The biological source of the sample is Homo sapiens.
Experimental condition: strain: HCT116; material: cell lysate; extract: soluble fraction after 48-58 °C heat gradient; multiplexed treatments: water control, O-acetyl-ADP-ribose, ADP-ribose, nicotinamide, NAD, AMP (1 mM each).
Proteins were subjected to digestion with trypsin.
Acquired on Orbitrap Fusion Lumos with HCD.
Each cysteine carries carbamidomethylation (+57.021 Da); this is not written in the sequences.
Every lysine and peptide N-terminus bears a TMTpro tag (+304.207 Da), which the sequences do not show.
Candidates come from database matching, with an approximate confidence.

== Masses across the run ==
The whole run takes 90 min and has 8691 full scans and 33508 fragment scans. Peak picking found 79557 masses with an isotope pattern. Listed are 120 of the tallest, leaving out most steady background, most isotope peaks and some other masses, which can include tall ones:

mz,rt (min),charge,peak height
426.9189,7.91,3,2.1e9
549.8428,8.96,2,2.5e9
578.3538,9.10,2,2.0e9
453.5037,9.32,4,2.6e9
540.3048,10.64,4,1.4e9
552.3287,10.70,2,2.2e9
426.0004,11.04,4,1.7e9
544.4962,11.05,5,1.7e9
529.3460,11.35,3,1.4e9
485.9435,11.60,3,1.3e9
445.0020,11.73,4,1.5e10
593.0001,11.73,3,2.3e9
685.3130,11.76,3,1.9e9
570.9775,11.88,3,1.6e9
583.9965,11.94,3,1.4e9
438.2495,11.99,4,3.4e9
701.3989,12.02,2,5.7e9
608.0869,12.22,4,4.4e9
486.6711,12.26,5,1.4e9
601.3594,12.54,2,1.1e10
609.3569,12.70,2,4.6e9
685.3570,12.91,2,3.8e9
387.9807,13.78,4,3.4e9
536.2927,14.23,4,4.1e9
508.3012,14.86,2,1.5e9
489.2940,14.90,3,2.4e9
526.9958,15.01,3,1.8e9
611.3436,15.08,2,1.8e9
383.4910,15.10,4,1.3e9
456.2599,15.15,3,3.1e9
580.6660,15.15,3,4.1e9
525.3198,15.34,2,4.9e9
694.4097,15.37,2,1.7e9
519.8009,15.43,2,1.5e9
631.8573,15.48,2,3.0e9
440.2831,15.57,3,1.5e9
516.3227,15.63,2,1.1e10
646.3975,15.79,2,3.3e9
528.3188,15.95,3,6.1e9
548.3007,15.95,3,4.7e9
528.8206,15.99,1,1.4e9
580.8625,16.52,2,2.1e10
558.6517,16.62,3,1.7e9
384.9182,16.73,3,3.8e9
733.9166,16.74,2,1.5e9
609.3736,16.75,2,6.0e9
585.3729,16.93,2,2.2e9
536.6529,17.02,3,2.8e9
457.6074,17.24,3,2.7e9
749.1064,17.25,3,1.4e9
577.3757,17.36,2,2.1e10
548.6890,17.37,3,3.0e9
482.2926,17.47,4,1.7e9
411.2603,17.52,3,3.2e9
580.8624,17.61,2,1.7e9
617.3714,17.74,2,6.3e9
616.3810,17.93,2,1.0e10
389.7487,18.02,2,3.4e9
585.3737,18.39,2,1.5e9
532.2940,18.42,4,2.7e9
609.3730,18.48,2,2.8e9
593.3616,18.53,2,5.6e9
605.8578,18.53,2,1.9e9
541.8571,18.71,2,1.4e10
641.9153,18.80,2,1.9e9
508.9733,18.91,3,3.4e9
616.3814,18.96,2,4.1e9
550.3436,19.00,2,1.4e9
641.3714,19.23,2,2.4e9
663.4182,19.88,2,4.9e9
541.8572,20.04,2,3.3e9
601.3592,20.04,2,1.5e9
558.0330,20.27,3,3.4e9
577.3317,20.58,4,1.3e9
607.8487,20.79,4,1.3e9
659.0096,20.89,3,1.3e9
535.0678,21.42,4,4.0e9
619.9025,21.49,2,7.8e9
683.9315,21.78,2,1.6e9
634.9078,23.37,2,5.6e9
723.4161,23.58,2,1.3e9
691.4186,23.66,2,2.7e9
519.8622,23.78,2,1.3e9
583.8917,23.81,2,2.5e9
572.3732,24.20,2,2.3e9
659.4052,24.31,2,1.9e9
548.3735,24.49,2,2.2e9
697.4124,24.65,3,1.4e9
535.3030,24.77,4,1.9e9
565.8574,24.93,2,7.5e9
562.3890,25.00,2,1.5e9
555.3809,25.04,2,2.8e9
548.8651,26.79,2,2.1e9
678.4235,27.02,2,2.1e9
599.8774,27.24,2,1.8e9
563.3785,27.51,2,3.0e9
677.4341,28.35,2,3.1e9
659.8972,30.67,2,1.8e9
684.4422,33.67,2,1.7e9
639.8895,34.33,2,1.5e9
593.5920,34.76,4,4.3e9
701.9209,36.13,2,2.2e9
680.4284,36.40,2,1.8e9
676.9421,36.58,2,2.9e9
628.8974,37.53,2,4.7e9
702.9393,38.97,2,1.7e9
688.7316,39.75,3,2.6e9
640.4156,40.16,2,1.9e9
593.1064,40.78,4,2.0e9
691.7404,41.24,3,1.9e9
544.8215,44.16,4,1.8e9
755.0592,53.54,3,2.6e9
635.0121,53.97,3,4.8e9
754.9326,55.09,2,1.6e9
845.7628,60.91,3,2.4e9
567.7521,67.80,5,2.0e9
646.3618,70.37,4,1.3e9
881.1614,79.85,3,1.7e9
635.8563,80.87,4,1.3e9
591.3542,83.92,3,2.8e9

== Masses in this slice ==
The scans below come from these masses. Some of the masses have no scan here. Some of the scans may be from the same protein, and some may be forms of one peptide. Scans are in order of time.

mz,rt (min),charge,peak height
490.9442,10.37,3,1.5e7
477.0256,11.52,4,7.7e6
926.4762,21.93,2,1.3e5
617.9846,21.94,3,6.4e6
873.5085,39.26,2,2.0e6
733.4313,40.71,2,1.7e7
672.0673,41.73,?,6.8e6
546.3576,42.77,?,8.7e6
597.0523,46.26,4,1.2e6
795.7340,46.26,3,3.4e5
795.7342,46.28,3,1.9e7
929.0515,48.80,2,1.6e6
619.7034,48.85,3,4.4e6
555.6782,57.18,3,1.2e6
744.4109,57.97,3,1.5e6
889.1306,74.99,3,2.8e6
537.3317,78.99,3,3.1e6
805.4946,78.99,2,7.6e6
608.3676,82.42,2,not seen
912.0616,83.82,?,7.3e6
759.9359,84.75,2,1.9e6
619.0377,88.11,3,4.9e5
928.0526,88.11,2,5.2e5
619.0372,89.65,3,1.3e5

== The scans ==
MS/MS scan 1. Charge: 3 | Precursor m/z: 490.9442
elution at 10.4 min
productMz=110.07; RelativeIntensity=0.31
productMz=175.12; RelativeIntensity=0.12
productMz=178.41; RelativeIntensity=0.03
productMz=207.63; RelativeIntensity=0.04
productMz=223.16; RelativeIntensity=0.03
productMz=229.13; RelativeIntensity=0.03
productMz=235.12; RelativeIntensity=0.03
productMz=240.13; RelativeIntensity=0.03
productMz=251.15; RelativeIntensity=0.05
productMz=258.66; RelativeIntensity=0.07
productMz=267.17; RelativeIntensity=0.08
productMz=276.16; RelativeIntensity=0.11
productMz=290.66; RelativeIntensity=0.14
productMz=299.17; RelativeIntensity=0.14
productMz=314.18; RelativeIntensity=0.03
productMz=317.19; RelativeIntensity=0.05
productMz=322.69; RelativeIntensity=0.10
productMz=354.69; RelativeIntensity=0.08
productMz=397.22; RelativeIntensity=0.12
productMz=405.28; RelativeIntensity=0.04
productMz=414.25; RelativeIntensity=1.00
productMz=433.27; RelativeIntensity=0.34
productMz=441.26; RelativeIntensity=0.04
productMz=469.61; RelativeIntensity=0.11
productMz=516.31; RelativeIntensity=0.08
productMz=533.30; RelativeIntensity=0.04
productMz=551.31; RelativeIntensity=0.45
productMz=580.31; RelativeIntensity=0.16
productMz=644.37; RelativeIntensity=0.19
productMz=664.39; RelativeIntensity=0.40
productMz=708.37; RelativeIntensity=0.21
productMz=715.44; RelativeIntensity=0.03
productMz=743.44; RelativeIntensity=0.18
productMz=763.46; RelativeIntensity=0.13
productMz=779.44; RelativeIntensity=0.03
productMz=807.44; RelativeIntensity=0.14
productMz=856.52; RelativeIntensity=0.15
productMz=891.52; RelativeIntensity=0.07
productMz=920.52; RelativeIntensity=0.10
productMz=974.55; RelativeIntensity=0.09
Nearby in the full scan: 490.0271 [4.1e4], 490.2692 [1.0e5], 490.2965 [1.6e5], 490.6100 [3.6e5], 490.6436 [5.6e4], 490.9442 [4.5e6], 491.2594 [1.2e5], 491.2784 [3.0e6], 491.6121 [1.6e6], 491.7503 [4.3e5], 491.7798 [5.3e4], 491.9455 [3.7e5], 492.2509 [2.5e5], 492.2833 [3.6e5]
Likeliest peptide: QM[Oxidation]QVLHPAAR
How sure: 99%
Peak assignments: {"H immonium": 110.07, "y1": 175.12, "y4++": 207.63, "internal LH-CO": 223.16, "y2-NH3": 229.13, "internal HP": 235.12, "internal PAA": 240.13, "internal LH": 251.15, "y5++": 276.16, "y3": 317.19, "y4-NH3": 397.22, "a1": 405.28, "y4": 414.25, "b1": 433.27, "prec-CH4SO+++": 469.61, "b2-CH4SO": 516.31, "y5": 551.31, "b2": 580.31, "b3-CH4SO": 644.37, "y6": 664.39, "b3": 708.37, "b4-CH4SO": 743.44, "y7": 763.46, "a4": 779.44, "b4": 807.44, "b5-CH4SO": 856.52, "y8": 891.52, "b5": 920.52, "y9-CH4SO": 974.55}

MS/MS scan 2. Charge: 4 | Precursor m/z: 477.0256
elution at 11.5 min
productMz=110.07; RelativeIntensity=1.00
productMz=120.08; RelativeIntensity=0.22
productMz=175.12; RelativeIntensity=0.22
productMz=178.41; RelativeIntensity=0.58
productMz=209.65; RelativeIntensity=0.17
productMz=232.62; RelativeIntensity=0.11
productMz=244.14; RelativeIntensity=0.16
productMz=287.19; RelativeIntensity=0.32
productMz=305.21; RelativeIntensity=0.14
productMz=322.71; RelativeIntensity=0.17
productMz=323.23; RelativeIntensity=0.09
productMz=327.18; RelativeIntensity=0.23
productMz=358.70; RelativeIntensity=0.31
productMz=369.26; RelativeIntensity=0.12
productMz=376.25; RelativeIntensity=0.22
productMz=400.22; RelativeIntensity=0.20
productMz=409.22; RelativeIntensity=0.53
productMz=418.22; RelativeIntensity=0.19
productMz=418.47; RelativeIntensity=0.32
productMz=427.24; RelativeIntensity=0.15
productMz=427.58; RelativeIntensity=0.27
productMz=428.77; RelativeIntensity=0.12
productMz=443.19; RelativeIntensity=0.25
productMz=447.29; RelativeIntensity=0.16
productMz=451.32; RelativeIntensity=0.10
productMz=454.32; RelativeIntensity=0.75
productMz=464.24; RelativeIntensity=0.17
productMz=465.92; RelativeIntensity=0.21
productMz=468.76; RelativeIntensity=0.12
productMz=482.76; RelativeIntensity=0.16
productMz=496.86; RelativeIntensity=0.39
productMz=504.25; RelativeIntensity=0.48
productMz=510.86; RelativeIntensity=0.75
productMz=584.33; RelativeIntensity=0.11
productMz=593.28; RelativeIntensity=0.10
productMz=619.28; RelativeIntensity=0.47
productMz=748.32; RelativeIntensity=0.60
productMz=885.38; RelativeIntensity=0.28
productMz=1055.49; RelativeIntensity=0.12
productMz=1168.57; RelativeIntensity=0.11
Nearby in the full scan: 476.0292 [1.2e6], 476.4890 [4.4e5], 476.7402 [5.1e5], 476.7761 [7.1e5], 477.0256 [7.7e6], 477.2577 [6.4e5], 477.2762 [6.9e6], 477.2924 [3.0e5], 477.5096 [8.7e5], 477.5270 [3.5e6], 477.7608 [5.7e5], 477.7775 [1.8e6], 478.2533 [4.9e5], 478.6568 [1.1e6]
Likeliest peptide: KLGIHEDSQNR
How sure: 99%
Peak assignments: {"H immonium": 110.07, "y1": 175.12, "intact tag": 305.21, "b1++": 369.26, "y7++": 443.19, "b3++": 454.32, "y4": 504.25, "b4++": 510.86, "y5": 619.28, "y6": 748.32, "y7": 885.38, "y9": 1055.49, "y10": 1168.57}

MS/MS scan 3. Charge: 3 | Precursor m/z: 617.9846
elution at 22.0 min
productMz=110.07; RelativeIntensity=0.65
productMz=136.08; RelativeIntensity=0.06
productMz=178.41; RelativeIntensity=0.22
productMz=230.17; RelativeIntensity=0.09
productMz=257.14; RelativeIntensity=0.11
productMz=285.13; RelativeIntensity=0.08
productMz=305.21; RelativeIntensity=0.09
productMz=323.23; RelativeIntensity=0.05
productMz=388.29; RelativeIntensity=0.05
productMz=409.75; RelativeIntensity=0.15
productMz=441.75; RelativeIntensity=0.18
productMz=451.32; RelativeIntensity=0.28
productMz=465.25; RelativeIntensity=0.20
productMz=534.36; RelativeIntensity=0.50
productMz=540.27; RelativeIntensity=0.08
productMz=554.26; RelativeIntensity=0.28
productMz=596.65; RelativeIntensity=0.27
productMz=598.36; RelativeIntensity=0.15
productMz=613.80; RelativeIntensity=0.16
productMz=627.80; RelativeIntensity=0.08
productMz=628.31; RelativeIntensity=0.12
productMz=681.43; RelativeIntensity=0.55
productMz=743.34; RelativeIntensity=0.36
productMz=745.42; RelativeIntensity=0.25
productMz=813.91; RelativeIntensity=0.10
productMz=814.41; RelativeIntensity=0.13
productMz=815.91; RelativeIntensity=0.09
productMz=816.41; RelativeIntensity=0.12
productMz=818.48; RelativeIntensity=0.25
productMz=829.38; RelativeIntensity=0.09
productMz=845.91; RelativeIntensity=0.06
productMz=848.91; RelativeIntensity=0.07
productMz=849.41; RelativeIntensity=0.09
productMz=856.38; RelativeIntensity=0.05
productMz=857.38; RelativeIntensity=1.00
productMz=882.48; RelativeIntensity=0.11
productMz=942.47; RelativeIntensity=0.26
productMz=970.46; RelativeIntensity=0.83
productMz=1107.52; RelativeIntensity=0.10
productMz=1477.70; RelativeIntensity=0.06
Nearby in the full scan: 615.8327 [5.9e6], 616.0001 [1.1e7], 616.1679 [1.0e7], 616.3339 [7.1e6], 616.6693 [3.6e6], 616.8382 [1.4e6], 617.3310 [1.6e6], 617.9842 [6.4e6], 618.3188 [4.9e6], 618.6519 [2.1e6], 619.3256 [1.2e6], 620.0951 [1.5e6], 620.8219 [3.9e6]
Likeliest peptide: CYDNIHFM[Oxidation]K
How sure: 99%
Peak assignments: {"H immonium": 110.07, "Y immonium": 136.08, "internal HF-CO": 257.14, "internal HF": 285.13, "intact tag": 305.21, "y4-CH4SO++": 409.75, "y4++": 441.75, "y1": 451.32, "b1": 465.25, "y2-CH4SO": 534.36, "b6++": 554.26, "prec-CH4SO+++": 596.65, "y2": 598.36, "b7++": 627.80, "b2": 628.31, "y3-CH4SO": 681.43, "b3": 743.34, "y3": 745.42, "y4-CH4SO": 818.48, "a4": 829.38, "b4": 857.38, "y4": 882.48, "a5": 942.47, "b5": 970.46, "b6": 1107.52}

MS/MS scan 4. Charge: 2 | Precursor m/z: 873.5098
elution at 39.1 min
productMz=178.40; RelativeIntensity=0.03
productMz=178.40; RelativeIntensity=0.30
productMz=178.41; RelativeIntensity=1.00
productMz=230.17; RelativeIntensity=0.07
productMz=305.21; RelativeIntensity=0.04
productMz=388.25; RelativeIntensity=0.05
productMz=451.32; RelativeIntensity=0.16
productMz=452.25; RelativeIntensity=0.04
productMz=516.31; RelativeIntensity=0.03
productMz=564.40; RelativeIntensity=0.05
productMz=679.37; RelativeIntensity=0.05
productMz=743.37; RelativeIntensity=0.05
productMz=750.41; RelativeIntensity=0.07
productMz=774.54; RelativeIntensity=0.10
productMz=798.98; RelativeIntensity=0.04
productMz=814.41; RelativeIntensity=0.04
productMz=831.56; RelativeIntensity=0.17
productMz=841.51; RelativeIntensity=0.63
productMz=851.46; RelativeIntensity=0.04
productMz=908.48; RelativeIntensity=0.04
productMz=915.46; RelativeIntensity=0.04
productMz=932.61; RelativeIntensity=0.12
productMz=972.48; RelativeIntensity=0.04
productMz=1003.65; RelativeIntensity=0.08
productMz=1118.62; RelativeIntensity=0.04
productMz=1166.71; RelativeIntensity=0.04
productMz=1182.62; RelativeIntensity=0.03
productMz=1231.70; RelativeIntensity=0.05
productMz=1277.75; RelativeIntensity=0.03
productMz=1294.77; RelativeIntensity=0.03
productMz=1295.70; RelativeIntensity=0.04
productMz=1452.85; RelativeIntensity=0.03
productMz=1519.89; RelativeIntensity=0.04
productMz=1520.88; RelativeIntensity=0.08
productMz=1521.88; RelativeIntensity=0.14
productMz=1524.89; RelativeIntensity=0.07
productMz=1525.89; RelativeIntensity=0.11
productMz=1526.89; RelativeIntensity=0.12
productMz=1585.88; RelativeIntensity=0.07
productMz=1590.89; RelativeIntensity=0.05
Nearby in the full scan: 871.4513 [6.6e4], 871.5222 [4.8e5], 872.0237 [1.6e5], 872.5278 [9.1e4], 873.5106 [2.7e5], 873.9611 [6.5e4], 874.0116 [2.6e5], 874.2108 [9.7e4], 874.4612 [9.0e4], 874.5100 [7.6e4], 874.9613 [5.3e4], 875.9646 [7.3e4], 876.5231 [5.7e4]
Likeliest peptide: M[Oxidation]QYATGPLLK
How sure: 99%
Peak assignments: {"intact tag": 305.21, "y1": 451.32, "b1": 452.25, "b2-CH4SO": 516.31, "y2": 564.40, "b3-CH4SO": 679.37, "b3": 743.37, "b4-CH4SO": 750.41, "y4": 774.54, "b4": 814.41, "y5": 831.56, "prec-CH4SO++": 841.51, "b5-CH4SO": 851.46, "b6-CH4SO": 908.48, "b5": 915.46, "y6": 932.61, "b6": 972.48, "y7": 1003.65, "b8-CH4SO": 1118.62, "y8": 1166.71, "b8": 1182.62, "b9-CH4SO": 1231.70, "y9-NH3": 1277.75, "y9": 1294.77, "b9": 1295.70}

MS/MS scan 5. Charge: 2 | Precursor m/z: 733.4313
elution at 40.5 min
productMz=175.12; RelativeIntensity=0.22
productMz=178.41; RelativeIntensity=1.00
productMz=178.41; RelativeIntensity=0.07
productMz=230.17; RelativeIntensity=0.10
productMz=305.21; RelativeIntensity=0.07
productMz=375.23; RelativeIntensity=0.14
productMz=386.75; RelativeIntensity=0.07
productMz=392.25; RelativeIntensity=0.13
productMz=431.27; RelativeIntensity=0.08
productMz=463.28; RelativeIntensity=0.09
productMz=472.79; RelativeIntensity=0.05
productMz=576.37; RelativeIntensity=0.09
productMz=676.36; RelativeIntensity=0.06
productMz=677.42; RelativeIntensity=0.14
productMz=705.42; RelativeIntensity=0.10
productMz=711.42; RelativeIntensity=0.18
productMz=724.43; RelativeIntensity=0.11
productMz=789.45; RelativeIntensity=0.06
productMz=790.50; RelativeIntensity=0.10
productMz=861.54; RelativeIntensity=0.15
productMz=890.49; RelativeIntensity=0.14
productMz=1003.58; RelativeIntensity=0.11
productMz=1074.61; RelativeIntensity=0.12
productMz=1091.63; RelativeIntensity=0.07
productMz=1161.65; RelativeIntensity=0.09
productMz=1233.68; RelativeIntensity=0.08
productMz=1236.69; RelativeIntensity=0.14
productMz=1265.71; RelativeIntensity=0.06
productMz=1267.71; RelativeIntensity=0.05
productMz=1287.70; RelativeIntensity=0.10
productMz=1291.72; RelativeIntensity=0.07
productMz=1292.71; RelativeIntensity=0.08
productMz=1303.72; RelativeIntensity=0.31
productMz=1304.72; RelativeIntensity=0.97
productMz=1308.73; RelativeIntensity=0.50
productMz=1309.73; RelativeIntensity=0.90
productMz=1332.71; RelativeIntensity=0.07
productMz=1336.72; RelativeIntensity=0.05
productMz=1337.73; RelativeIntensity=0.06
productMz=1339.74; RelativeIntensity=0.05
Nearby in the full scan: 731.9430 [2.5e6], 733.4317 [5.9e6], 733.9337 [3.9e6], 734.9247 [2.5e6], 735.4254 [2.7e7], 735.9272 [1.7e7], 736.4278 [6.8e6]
Likeliest peptide: SALTLATETVR
How sure: 99%
Peak assignments: {"y1": 175.12, "intact tag": 305.21, "y3": 375.23, "b1": 392.25, "b2": 463.28, "b3": 576.37, "y6": 676.36, "b4": 677.42, "prec-H2O++": 724.43, "y7": 789.45, "b5": 790.50, "b6": 861.54, "y8": 890.49, "y9": 1003.58, "y10": 1074.61, "b8": 1091.63}

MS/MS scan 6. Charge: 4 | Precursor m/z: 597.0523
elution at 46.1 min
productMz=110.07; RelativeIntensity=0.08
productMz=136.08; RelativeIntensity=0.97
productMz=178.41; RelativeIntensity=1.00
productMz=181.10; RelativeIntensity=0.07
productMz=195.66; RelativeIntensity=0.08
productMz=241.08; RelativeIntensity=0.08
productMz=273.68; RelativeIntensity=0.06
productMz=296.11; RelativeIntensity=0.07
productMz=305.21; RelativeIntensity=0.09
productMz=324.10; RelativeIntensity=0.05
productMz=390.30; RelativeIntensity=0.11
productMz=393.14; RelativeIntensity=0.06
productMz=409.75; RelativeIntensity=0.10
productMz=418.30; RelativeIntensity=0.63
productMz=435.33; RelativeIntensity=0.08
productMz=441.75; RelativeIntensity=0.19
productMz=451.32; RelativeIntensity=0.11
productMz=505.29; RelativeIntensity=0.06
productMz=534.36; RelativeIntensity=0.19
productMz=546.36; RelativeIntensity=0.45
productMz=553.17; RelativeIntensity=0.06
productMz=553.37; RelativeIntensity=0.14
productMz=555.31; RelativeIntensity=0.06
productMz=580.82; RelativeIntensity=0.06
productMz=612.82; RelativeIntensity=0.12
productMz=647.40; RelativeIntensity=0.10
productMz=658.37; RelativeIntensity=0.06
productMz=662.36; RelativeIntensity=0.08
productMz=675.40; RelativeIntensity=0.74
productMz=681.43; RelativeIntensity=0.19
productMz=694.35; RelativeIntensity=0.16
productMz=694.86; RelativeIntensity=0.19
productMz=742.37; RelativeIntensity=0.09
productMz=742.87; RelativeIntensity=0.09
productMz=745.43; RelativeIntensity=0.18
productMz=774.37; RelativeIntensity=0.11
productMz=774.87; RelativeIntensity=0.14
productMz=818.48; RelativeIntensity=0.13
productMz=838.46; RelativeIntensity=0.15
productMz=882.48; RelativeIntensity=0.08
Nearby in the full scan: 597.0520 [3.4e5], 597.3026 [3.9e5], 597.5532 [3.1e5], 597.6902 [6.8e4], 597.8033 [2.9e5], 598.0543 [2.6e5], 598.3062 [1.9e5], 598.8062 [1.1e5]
Relative to scan 3, the neutral mass is about 533.25 Da heavier. Shared peaks include that scan's y1, y3, y4 and y4++.
Likeliest peptide: IQEYCYDNIHFM[Oxidation]K
How sure: 99%
Peak assignments: {"H immonium": 110.07, "Y immonium": 136.08, "internal YC-CO": 296.11, "intact tag": 305.21, "internal YC": 324.10, "a1": 390.30, "internal YDN": 393.14, "y4-CH4SO++": 409.75, "b1": 418.30, "y4++": 441.75, "y1": 451.32, "y2-CH4SO": 534.36, "b2": 546.36, "internal CYDN": 553.17, "y6++": 555.31, "y7-CH4SO++": 580.82, "y7++": 612.82, "a3": 647.40, "b3-NH3": 658.37, "y8-CH4SO++": 662.36, "b3": 675.40, "y3-CH4SO": 681.43, "y8++": 694.35, "y8++ 13C": 694.86, "y9-CH4SO++": 742.37, "y9-CH4SO++ 13C": 742.87, "y3": 745.43, "y9++": 774.37, "y9++ 13C": 774.87, "y4-CH4SO": 818.48, "b4": 838.46, "y4": 882.48}

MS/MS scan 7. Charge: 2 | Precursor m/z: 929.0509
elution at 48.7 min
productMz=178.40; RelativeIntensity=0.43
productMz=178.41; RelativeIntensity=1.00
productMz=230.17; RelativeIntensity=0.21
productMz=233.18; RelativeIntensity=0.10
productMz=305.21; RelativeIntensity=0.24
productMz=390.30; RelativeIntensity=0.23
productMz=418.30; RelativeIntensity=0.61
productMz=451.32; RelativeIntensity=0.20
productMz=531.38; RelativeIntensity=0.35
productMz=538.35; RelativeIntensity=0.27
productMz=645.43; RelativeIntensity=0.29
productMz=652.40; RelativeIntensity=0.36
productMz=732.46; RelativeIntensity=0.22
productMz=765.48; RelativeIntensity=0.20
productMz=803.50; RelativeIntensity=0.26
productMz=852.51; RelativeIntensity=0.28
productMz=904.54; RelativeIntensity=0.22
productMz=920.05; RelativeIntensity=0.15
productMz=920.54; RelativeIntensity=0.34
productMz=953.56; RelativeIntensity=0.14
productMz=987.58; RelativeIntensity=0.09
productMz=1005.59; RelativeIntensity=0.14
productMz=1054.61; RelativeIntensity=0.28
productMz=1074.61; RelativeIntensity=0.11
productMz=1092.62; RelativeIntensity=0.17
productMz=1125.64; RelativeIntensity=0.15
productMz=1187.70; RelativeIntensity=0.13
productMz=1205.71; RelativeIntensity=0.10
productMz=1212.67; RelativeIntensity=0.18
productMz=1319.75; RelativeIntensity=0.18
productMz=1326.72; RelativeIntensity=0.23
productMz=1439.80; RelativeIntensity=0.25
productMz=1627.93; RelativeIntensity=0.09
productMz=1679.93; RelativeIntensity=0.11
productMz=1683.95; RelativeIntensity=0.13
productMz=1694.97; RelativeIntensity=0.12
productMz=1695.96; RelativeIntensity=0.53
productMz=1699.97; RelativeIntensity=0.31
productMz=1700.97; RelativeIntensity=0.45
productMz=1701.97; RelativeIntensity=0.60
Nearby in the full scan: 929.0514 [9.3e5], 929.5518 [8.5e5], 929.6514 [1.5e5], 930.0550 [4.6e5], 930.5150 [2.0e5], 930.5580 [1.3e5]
Likeliest peptide: LLNSATTSLNSK
How sure: 99%
Peak assignments: {"intact tag": 305.21, "a1": 390.30, "b1": 418.30, "y1": 451.32, "b2": 531.38, "y2": 538.35, "b3": 645.43, "y3": 652.40, "b4": 732.46, "y4": 765.48, "b5": 803.50, "y5": 852.51, "b6": 904.54, "prec-H2O++": 920.05, "prec-NH3++": 920.54, "y6": 953.56, "b7-H2O": 987.58, "b7": 1005.59, "y7": 1054.61, "b8-H2O": 1074.61, "b8": 1092.62, "y8": 1125.64, "b9-H2O": 1187.70, "b9": 1205.71, "y9": 1212.67, "b10": 1319.75, "y10": 1326.72, "y11": 1439.80}

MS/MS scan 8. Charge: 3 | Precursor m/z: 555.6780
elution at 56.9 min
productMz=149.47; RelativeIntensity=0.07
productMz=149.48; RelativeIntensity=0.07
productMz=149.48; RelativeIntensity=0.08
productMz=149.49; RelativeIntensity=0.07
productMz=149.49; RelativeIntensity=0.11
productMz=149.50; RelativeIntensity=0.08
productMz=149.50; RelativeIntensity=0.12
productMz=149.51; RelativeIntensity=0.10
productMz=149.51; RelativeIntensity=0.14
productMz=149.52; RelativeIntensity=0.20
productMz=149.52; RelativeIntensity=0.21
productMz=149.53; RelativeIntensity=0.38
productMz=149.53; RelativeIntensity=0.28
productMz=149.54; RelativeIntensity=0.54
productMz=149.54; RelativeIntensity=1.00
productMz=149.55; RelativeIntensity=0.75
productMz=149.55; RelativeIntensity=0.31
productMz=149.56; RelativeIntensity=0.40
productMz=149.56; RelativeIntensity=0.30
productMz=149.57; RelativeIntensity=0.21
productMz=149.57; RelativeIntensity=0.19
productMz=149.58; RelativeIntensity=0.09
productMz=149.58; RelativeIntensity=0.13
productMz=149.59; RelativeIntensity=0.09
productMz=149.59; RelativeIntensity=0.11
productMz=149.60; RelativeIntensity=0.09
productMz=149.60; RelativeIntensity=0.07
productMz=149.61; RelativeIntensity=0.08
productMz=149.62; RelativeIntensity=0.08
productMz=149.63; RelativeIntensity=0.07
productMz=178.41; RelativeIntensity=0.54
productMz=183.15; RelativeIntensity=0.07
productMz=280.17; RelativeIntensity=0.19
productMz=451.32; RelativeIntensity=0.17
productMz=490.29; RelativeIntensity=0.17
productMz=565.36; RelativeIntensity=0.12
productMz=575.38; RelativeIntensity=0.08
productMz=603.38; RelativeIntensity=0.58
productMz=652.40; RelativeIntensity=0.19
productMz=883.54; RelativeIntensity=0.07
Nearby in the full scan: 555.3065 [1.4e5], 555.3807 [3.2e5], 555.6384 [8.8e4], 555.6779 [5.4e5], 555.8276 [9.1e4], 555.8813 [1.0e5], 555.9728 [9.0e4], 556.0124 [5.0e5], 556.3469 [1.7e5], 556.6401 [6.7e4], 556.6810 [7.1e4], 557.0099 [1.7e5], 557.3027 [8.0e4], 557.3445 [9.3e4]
Likeliest peptide: GAGLPLSLSNK
How sure: 90%
Peak assignments: {"y1": 451.32, "b3": 490.29, "y2": 565.36, "a4": 575.38, "b4": 603.38, "y3": 652.40}

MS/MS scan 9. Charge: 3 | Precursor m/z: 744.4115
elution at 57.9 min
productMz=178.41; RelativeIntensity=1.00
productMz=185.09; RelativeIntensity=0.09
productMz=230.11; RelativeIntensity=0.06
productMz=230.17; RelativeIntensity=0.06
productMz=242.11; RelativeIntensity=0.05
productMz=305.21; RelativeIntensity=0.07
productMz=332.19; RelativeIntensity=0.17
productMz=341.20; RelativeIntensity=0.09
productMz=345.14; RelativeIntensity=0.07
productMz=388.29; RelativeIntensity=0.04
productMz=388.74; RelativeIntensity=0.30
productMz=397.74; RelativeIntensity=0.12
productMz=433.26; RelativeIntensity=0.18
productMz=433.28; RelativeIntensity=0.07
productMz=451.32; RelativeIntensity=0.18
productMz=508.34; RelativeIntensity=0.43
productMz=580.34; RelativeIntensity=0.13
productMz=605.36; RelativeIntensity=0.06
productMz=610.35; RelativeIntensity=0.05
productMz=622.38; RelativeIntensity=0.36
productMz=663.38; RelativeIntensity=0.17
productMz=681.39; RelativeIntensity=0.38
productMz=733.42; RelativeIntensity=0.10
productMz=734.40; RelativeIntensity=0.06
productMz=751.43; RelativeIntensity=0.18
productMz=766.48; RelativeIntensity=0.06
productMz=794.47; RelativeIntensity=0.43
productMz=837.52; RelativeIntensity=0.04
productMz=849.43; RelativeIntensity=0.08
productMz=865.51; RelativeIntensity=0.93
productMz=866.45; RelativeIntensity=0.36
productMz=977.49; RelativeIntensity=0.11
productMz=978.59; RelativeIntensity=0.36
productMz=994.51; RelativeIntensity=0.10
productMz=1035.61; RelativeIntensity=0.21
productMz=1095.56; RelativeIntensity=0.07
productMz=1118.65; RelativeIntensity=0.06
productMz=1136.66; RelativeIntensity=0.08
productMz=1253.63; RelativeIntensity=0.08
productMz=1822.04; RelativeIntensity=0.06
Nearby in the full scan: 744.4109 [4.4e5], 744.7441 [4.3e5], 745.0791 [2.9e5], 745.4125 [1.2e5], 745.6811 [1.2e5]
Likeliest peptide: QFTLALGTTQDENGK
How sure: 99%
Peak assignments: {"internal TQ": 230.11, "intact tag": 305.21, "internal TQD": 345.14, "b1": 433.28, "y1": 451.32, "y2": 508.34, "b2": 580.34, "y3-NH3": 605.36, "y3": 622.38, "b3-H2O": 663.38, "b3": 681.39, "y4-H2O": 733.42, "y4-NH3": 734.40, "y4": 751.43, "a4": 766.48, "b4": 794.47, "a5": 837.52, "y5-NH3": 849.43, "b5": 865.51, "y5": 866.45, "y6-NH3": 977.49, "b6": 978.59, "y6": 994.51, "b7": 1035.61, "y7": 1095.56, "b8-H2O": 1118.65, "b8": 1136.66, "y9": 1253.63}

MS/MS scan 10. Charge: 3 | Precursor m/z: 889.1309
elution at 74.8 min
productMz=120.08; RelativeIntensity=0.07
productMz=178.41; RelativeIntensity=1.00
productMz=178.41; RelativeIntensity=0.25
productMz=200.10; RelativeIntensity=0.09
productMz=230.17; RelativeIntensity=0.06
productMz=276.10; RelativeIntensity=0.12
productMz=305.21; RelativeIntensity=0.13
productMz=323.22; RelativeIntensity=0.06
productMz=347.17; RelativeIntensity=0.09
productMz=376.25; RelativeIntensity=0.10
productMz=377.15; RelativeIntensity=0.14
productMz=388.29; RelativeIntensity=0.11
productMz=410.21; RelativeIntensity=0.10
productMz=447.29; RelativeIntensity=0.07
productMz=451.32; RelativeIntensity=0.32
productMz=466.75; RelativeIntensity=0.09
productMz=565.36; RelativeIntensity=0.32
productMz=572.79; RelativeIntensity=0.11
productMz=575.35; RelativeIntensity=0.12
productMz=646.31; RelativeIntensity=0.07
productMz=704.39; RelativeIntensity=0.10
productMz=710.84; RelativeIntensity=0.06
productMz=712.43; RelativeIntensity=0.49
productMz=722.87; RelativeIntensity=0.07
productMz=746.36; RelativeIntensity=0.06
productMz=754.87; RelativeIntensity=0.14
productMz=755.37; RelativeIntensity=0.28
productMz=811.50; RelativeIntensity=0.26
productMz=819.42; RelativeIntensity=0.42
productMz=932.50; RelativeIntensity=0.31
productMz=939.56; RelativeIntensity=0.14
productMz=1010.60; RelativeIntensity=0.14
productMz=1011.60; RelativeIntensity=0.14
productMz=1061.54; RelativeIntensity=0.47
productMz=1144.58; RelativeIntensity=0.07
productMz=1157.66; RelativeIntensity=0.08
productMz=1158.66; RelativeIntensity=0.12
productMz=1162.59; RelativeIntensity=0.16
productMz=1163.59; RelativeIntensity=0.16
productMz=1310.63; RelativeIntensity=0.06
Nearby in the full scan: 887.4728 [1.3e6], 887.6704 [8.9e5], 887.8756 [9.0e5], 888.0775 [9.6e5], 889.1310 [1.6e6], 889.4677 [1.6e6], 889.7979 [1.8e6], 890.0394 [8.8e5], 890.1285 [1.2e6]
Likeliest peptide: AAQEDLETM[Oxidation]QAFAQVFNK
How sure: 99%
Peak assignments: {"F immonium": 120.08, "internal AQ": 200.10, "internal M[Oxidation]Q": 276.10, "intact tag": 305.21, "internal QAF": 347.17, "b1": 376.25, "internal TM[Oxidation]Q": 377.15, "b2": 447.29, "y1": 451.32, "y2": 565.36, "b3": 575.35, "b4": 704.39, "y3": 712.43, "y4": 811.50, "b5": 819.42, "b6": 932.50, "y5": 939.56, "y6": 1010.60, "y6 13C": 1011.60, "b7": 1061.54, "b8-H2O": 1144.58, "y7": 1157.66, "y7 13C": 1158.66, "b8": 1162.59, "b8 13C": 1163.59}

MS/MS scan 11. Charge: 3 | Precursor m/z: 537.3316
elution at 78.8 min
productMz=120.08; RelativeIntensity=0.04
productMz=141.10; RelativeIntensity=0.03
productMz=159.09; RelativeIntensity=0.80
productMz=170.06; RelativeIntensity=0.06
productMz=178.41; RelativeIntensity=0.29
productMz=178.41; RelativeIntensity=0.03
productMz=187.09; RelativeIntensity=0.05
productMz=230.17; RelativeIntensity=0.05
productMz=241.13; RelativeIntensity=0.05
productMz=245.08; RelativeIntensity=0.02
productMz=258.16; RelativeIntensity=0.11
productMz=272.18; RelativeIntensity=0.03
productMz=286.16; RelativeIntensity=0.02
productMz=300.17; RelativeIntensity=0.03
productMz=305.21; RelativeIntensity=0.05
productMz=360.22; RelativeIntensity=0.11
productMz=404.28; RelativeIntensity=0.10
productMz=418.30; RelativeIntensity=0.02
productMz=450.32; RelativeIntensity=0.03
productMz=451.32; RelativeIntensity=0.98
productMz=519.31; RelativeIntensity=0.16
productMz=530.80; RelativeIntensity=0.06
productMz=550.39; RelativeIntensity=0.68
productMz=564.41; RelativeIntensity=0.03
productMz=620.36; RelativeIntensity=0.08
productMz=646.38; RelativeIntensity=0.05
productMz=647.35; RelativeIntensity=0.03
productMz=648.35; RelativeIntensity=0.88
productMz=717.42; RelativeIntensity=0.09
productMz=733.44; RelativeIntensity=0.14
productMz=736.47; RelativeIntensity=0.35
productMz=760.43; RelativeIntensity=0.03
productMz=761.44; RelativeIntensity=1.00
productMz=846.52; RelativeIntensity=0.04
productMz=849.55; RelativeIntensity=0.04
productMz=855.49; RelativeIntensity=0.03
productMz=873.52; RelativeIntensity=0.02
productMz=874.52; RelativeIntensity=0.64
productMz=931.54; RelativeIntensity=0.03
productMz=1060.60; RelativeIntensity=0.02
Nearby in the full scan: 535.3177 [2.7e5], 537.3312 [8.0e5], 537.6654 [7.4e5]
Likeliest peptide: VDEIIWVK
How sure: 99%
Peak assignments: {"W immonium": 159.09, "internal DE": 245.08, "internal WV-CO": 258.16, "internal IW-CO": 272.18, "internal WV": 286.16, "internal IW": 300.17, "intact tag": 305.21, "y3-NH3++": 360.22, "b1": 404.28, "y1": 451.32, "b2": 519.31, "y2": 550.39, "a3": 620.36, "b3": 648.35, "a4": 733.44, "y3": 736.47, "b4": 761.44, "a5": 846.52, "y4": 849.55, "b5": 874.52, "b6": 1060.60}

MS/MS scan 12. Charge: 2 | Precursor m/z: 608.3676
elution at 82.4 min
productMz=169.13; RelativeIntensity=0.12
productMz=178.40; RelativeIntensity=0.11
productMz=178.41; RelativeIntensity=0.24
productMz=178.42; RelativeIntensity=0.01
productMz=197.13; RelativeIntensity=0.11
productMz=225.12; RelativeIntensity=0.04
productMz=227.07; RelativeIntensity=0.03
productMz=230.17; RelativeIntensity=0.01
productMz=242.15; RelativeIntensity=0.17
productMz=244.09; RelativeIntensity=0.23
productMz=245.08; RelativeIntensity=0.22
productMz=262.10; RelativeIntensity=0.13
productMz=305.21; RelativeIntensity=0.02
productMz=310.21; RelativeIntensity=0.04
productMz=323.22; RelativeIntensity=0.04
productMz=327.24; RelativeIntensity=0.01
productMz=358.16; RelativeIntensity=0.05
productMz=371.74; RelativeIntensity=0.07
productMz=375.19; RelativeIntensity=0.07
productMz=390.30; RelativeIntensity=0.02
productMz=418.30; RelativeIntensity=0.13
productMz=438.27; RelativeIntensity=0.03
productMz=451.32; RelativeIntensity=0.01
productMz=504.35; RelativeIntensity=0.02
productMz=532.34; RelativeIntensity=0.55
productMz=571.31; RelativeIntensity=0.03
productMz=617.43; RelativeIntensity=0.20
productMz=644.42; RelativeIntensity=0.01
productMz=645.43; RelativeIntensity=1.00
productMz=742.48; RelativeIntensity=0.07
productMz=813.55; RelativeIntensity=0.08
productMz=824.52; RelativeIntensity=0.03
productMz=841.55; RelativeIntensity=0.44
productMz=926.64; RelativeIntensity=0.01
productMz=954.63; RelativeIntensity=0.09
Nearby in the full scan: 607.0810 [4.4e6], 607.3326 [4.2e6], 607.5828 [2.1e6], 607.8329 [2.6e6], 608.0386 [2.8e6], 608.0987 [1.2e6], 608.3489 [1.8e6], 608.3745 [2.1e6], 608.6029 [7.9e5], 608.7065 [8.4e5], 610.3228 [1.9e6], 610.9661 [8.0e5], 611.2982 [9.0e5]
Likeliest peptide: LNIPVLQD
How sure: 99%
Peak assignments: {"internal PV-CO": 169.13, "internal PV": 197.13, "internal LQ": 242.15, "y2-H2O": 244.09, "y2-NH3": 245.08, "y2": 262.10, "intact tag": 305.21, "internal IPV": 310.21, "y3-NH3": 358.16, "y3": 375.19, "a1": 390.30, "b1": 418.30, "internal PVLQ": 438.27, "a2": 504.35, "b2": 532.34, "y5": 571.31, "a3": 617.43, "b3": 645.43, "b4": 742.48, "a5": 813.55, "b5-NH3": 824.52, "b5": 841.55, "a6": 926.64, "b6": 954.63}

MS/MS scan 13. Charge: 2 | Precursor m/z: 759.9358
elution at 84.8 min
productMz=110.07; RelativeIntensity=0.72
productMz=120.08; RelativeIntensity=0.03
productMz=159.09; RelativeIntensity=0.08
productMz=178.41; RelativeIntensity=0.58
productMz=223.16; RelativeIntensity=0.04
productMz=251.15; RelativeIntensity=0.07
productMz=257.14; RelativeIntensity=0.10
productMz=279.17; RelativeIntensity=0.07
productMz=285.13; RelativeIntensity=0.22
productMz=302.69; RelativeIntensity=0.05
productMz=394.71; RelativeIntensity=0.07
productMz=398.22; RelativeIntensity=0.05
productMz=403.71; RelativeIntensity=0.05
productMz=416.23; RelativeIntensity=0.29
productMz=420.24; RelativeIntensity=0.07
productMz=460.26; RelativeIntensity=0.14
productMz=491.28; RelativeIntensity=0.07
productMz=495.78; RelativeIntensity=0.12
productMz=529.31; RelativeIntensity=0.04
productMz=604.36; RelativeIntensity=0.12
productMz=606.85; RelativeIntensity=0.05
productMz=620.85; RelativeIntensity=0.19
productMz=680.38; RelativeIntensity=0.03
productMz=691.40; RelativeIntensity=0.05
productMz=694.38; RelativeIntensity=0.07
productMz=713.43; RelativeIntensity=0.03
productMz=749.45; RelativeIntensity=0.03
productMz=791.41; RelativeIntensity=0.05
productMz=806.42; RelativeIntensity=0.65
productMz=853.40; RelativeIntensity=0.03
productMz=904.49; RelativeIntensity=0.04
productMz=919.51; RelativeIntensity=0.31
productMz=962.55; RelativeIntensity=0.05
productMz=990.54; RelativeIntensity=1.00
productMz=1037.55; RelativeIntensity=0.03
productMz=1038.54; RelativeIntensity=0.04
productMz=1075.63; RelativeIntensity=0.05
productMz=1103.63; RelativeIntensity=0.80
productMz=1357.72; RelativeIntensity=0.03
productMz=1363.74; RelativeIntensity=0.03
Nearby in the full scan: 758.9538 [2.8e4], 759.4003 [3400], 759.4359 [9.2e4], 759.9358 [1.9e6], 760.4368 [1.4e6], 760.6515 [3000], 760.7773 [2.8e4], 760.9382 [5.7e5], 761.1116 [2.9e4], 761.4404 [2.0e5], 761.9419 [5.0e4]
Likeliest peptide: DALSDLALHFL
How sure: 90%
Peak assignments: {"H immonium": 110.07, "F immonium": 120.08, "internal LH-CO": 223.16, "internal LH": 251.15, "internal HF-CO": 257.14, "y2": 279.17, "internal HF": 285.13, "y3-H2O": 398.22, "y3": 416.23, "b1": 420.24, "b2": 491.28, "y4": 529.31, "b3": 604.36, "b9++": 620.85, "b4": 691.40, "b10++": 694.38, "y6": 713.43, "b5": 806.42, "b6": 919.51, "a7": 962.55, "b7": 990.54, "a8": 1075.63, "b8": 1103.63}

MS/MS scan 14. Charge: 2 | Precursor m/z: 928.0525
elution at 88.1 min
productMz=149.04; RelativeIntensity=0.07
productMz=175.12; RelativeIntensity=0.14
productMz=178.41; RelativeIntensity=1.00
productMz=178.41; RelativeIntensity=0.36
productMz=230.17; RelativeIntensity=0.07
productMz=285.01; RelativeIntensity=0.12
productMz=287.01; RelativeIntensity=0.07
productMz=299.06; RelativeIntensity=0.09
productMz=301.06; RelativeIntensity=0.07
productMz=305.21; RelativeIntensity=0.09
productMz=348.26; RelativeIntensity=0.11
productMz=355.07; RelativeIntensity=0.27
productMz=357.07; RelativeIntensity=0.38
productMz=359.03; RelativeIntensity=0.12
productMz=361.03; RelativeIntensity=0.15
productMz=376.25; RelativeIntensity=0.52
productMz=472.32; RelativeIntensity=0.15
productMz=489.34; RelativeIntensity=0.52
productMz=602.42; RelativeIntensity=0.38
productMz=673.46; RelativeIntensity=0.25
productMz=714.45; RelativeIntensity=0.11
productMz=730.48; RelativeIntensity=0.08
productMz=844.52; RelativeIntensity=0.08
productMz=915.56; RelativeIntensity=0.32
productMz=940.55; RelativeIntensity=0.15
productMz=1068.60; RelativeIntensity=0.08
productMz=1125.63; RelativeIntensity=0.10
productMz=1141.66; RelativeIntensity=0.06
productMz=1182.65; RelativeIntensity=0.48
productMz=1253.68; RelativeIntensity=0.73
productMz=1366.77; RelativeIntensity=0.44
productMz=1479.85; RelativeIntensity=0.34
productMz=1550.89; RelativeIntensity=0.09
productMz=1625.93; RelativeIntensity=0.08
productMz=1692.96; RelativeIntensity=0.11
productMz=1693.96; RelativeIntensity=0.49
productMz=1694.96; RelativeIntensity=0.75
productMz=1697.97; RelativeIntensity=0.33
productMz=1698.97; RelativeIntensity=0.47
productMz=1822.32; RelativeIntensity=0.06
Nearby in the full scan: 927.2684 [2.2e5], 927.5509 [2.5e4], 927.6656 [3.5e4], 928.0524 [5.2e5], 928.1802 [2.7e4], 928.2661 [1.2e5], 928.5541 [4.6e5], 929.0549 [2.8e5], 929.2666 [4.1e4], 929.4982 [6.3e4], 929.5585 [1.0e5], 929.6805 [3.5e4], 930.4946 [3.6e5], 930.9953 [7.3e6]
Likeliest peptide: ALIAGGGAPEIELALR
How sure: 99%
Peak assignments: {"y1": 175.12, "intact tag": 305.21, "a1": 348.26, "b1": 376.25, "y4": 472.32, "b2": 489.34, "b3": 602.42, "b4": 673.46, "y6": 714.45, "b5": 730.48, "b7": 844.52, "b8": 915.56, "y8": 940.55, "y10": 1068.60, "y11": 1125.63, "b10": 1141.66, "y12": 1182.65, "y13": 1253.68, "y14": 1366.77, "y15": 1479.85}

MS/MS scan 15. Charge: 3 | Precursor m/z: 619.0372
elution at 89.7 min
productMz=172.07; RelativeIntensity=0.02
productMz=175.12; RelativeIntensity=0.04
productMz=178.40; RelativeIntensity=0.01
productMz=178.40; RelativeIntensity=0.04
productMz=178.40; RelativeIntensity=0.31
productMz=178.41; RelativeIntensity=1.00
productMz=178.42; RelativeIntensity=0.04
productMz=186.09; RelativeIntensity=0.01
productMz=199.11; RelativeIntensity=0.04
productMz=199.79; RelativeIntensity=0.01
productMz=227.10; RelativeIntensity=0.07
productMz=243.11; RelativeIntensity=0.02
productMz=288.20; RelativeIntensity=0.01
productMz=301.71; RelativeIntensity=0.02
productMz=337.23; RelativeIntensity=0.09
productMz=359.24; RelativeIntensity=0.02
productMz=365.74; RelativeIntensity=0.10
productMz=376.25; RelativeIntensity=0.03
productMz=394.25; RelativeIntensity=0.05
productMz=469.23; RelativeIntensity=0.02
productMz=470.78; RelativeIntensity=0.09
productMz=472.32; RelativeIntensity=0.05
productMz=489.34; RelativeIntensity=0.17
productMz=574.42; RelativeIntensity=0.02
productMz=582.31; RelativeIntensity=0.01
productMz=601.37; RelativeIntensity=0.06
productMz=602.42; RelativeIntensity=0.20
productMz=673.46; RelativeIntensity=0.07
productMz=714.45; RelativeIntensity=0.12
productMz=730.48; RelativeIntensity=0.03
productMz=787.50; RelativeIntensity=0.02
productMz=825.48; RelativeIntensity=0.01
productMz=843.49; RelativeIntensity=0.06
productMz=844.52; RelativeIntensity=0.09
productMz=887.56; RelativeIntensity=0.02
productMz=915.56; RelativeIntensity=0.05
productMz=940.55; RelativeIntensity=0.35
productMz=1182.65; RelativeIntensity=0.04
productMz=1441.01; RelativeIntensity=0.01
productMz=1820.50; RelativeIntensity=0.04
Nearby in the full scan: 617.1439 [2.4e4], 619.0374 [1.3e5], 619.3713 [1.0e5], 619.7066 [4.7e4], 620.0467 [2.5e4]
The same neutral mass as scan 14, at another charge, but 2 min later. Shared peaks include scan 14's b5, b7, b8, y1, y4, y6, y8 and y12.
Likeliest peptide: ALIAGGGAPEIELALR
How sure: 99%
Peak assignments: {"internal GGG": 172.07, "y1": 175.12, "internal AGG": 186.09, "internal PE-CO": 199.11, "internal PE": 227.10, "internal AGGG": 243.11, "y2": 288.20, "y3": 359.24, "b1": 376.25, "internal PEIE": 469.23, "y8++": 470.78, "y4": 472.32, "b2": 489.34, "a3": 574.42, "internal PEIEL": 582.31, "y5": 601.37, "b3": 602.42, "b4": 673.46, "y6": 714.45, "b5": 730.48, "b6": 787.50, "y7-H2O": 825.48, "y7": 843.49, "b7": 844.52, "a8": 887.56, "b8": 915.56, "y8": 940.55, "y12": 1182.65}

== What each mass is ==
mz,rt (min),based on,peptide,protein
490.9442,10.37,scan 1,QM[Oxidation]QVLHPAAR,CCT4
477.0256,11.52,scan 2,KLGIHEDSQNR,HSP90AA1
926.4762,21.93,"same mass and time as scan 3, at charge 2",CYDNIHFM[Oxidation]K,BZW1 (or a close relative)
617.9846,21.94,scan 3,CYDNIHFM[Oxidation]K,BZW1 (or a close relative)
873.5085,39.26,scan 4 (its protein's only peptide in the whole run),M[Oxidation]QYATGPLLK,SELENOT (rests on one peptide)
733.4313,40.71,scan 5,SALTLATETVR,CCT4
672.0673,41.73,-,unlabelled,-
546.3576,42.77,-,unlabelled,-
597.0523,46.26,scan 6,IQEYCYDNIHFM[Oxidation]K,BZW1
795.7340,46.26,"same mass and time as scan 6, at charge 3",IQEYCYDNIHFM[Oxidation]K,BZW1
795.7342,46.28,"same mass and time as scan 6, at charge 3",IQEYCYDNIHFM[Oxidation]K,BZW1
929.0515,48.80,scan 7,LLNSATTSLNSK,CCT4
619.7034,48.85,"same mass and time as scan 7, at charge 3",LLNSATTSLNSK,CCT4
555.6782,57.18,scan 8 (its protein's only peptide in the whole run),GAGLPLSLSNK,JCAD (rests on one peptide)
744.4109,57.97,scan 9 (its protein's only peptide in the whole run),QFTLALGTTQDENGK,SMPD4 (rests on one peptide)
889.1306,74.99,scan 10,AAQEDLETM[Oxidation]QAFAQVFNK,BZW1
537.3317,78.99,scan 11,VDEIIWVK,METTL3
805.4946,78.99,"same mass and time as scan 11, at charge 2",VDEIIWVK,METTL3
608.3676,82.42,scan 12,LNIPVLQD,METTL3
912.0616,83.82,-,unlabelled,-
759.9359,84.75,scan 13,DALSDLALHFL,CCT4
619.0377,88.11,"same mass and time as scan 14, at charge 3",ALIAGGGAPEIELALR,CCT4
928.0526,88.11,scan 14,ALIAGGGAPEIELALR,CCT4
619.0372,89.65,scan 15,ALIAGGGAPEIELALR,CCT4

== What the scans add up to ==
- Scans 1, 5, 7, 13, 14 and 15: 5 peptides of T-complex protein 1 subunit delta (CCT4, P50991). These scans cover residues 80-89, 163-174, 307-317, 420-435 and 517-527 of its 539 residues.
- Scans 3, 6 and 10: 3 peptides of eIF5-mimic protein 2 (BZW1, Q7L1Q6). These scans cover residues 99-116 and 345-357 of its 419 residues. 1 of the peptides could also come from a close relative.
- Scans 11 and 12: 2 peptides of N(6)-adenosine-methyltransferase catalytic subunit METTL3 (METTL3, Q86U44). These scans cover residues 417-424 and 452-459 of its 580 residues.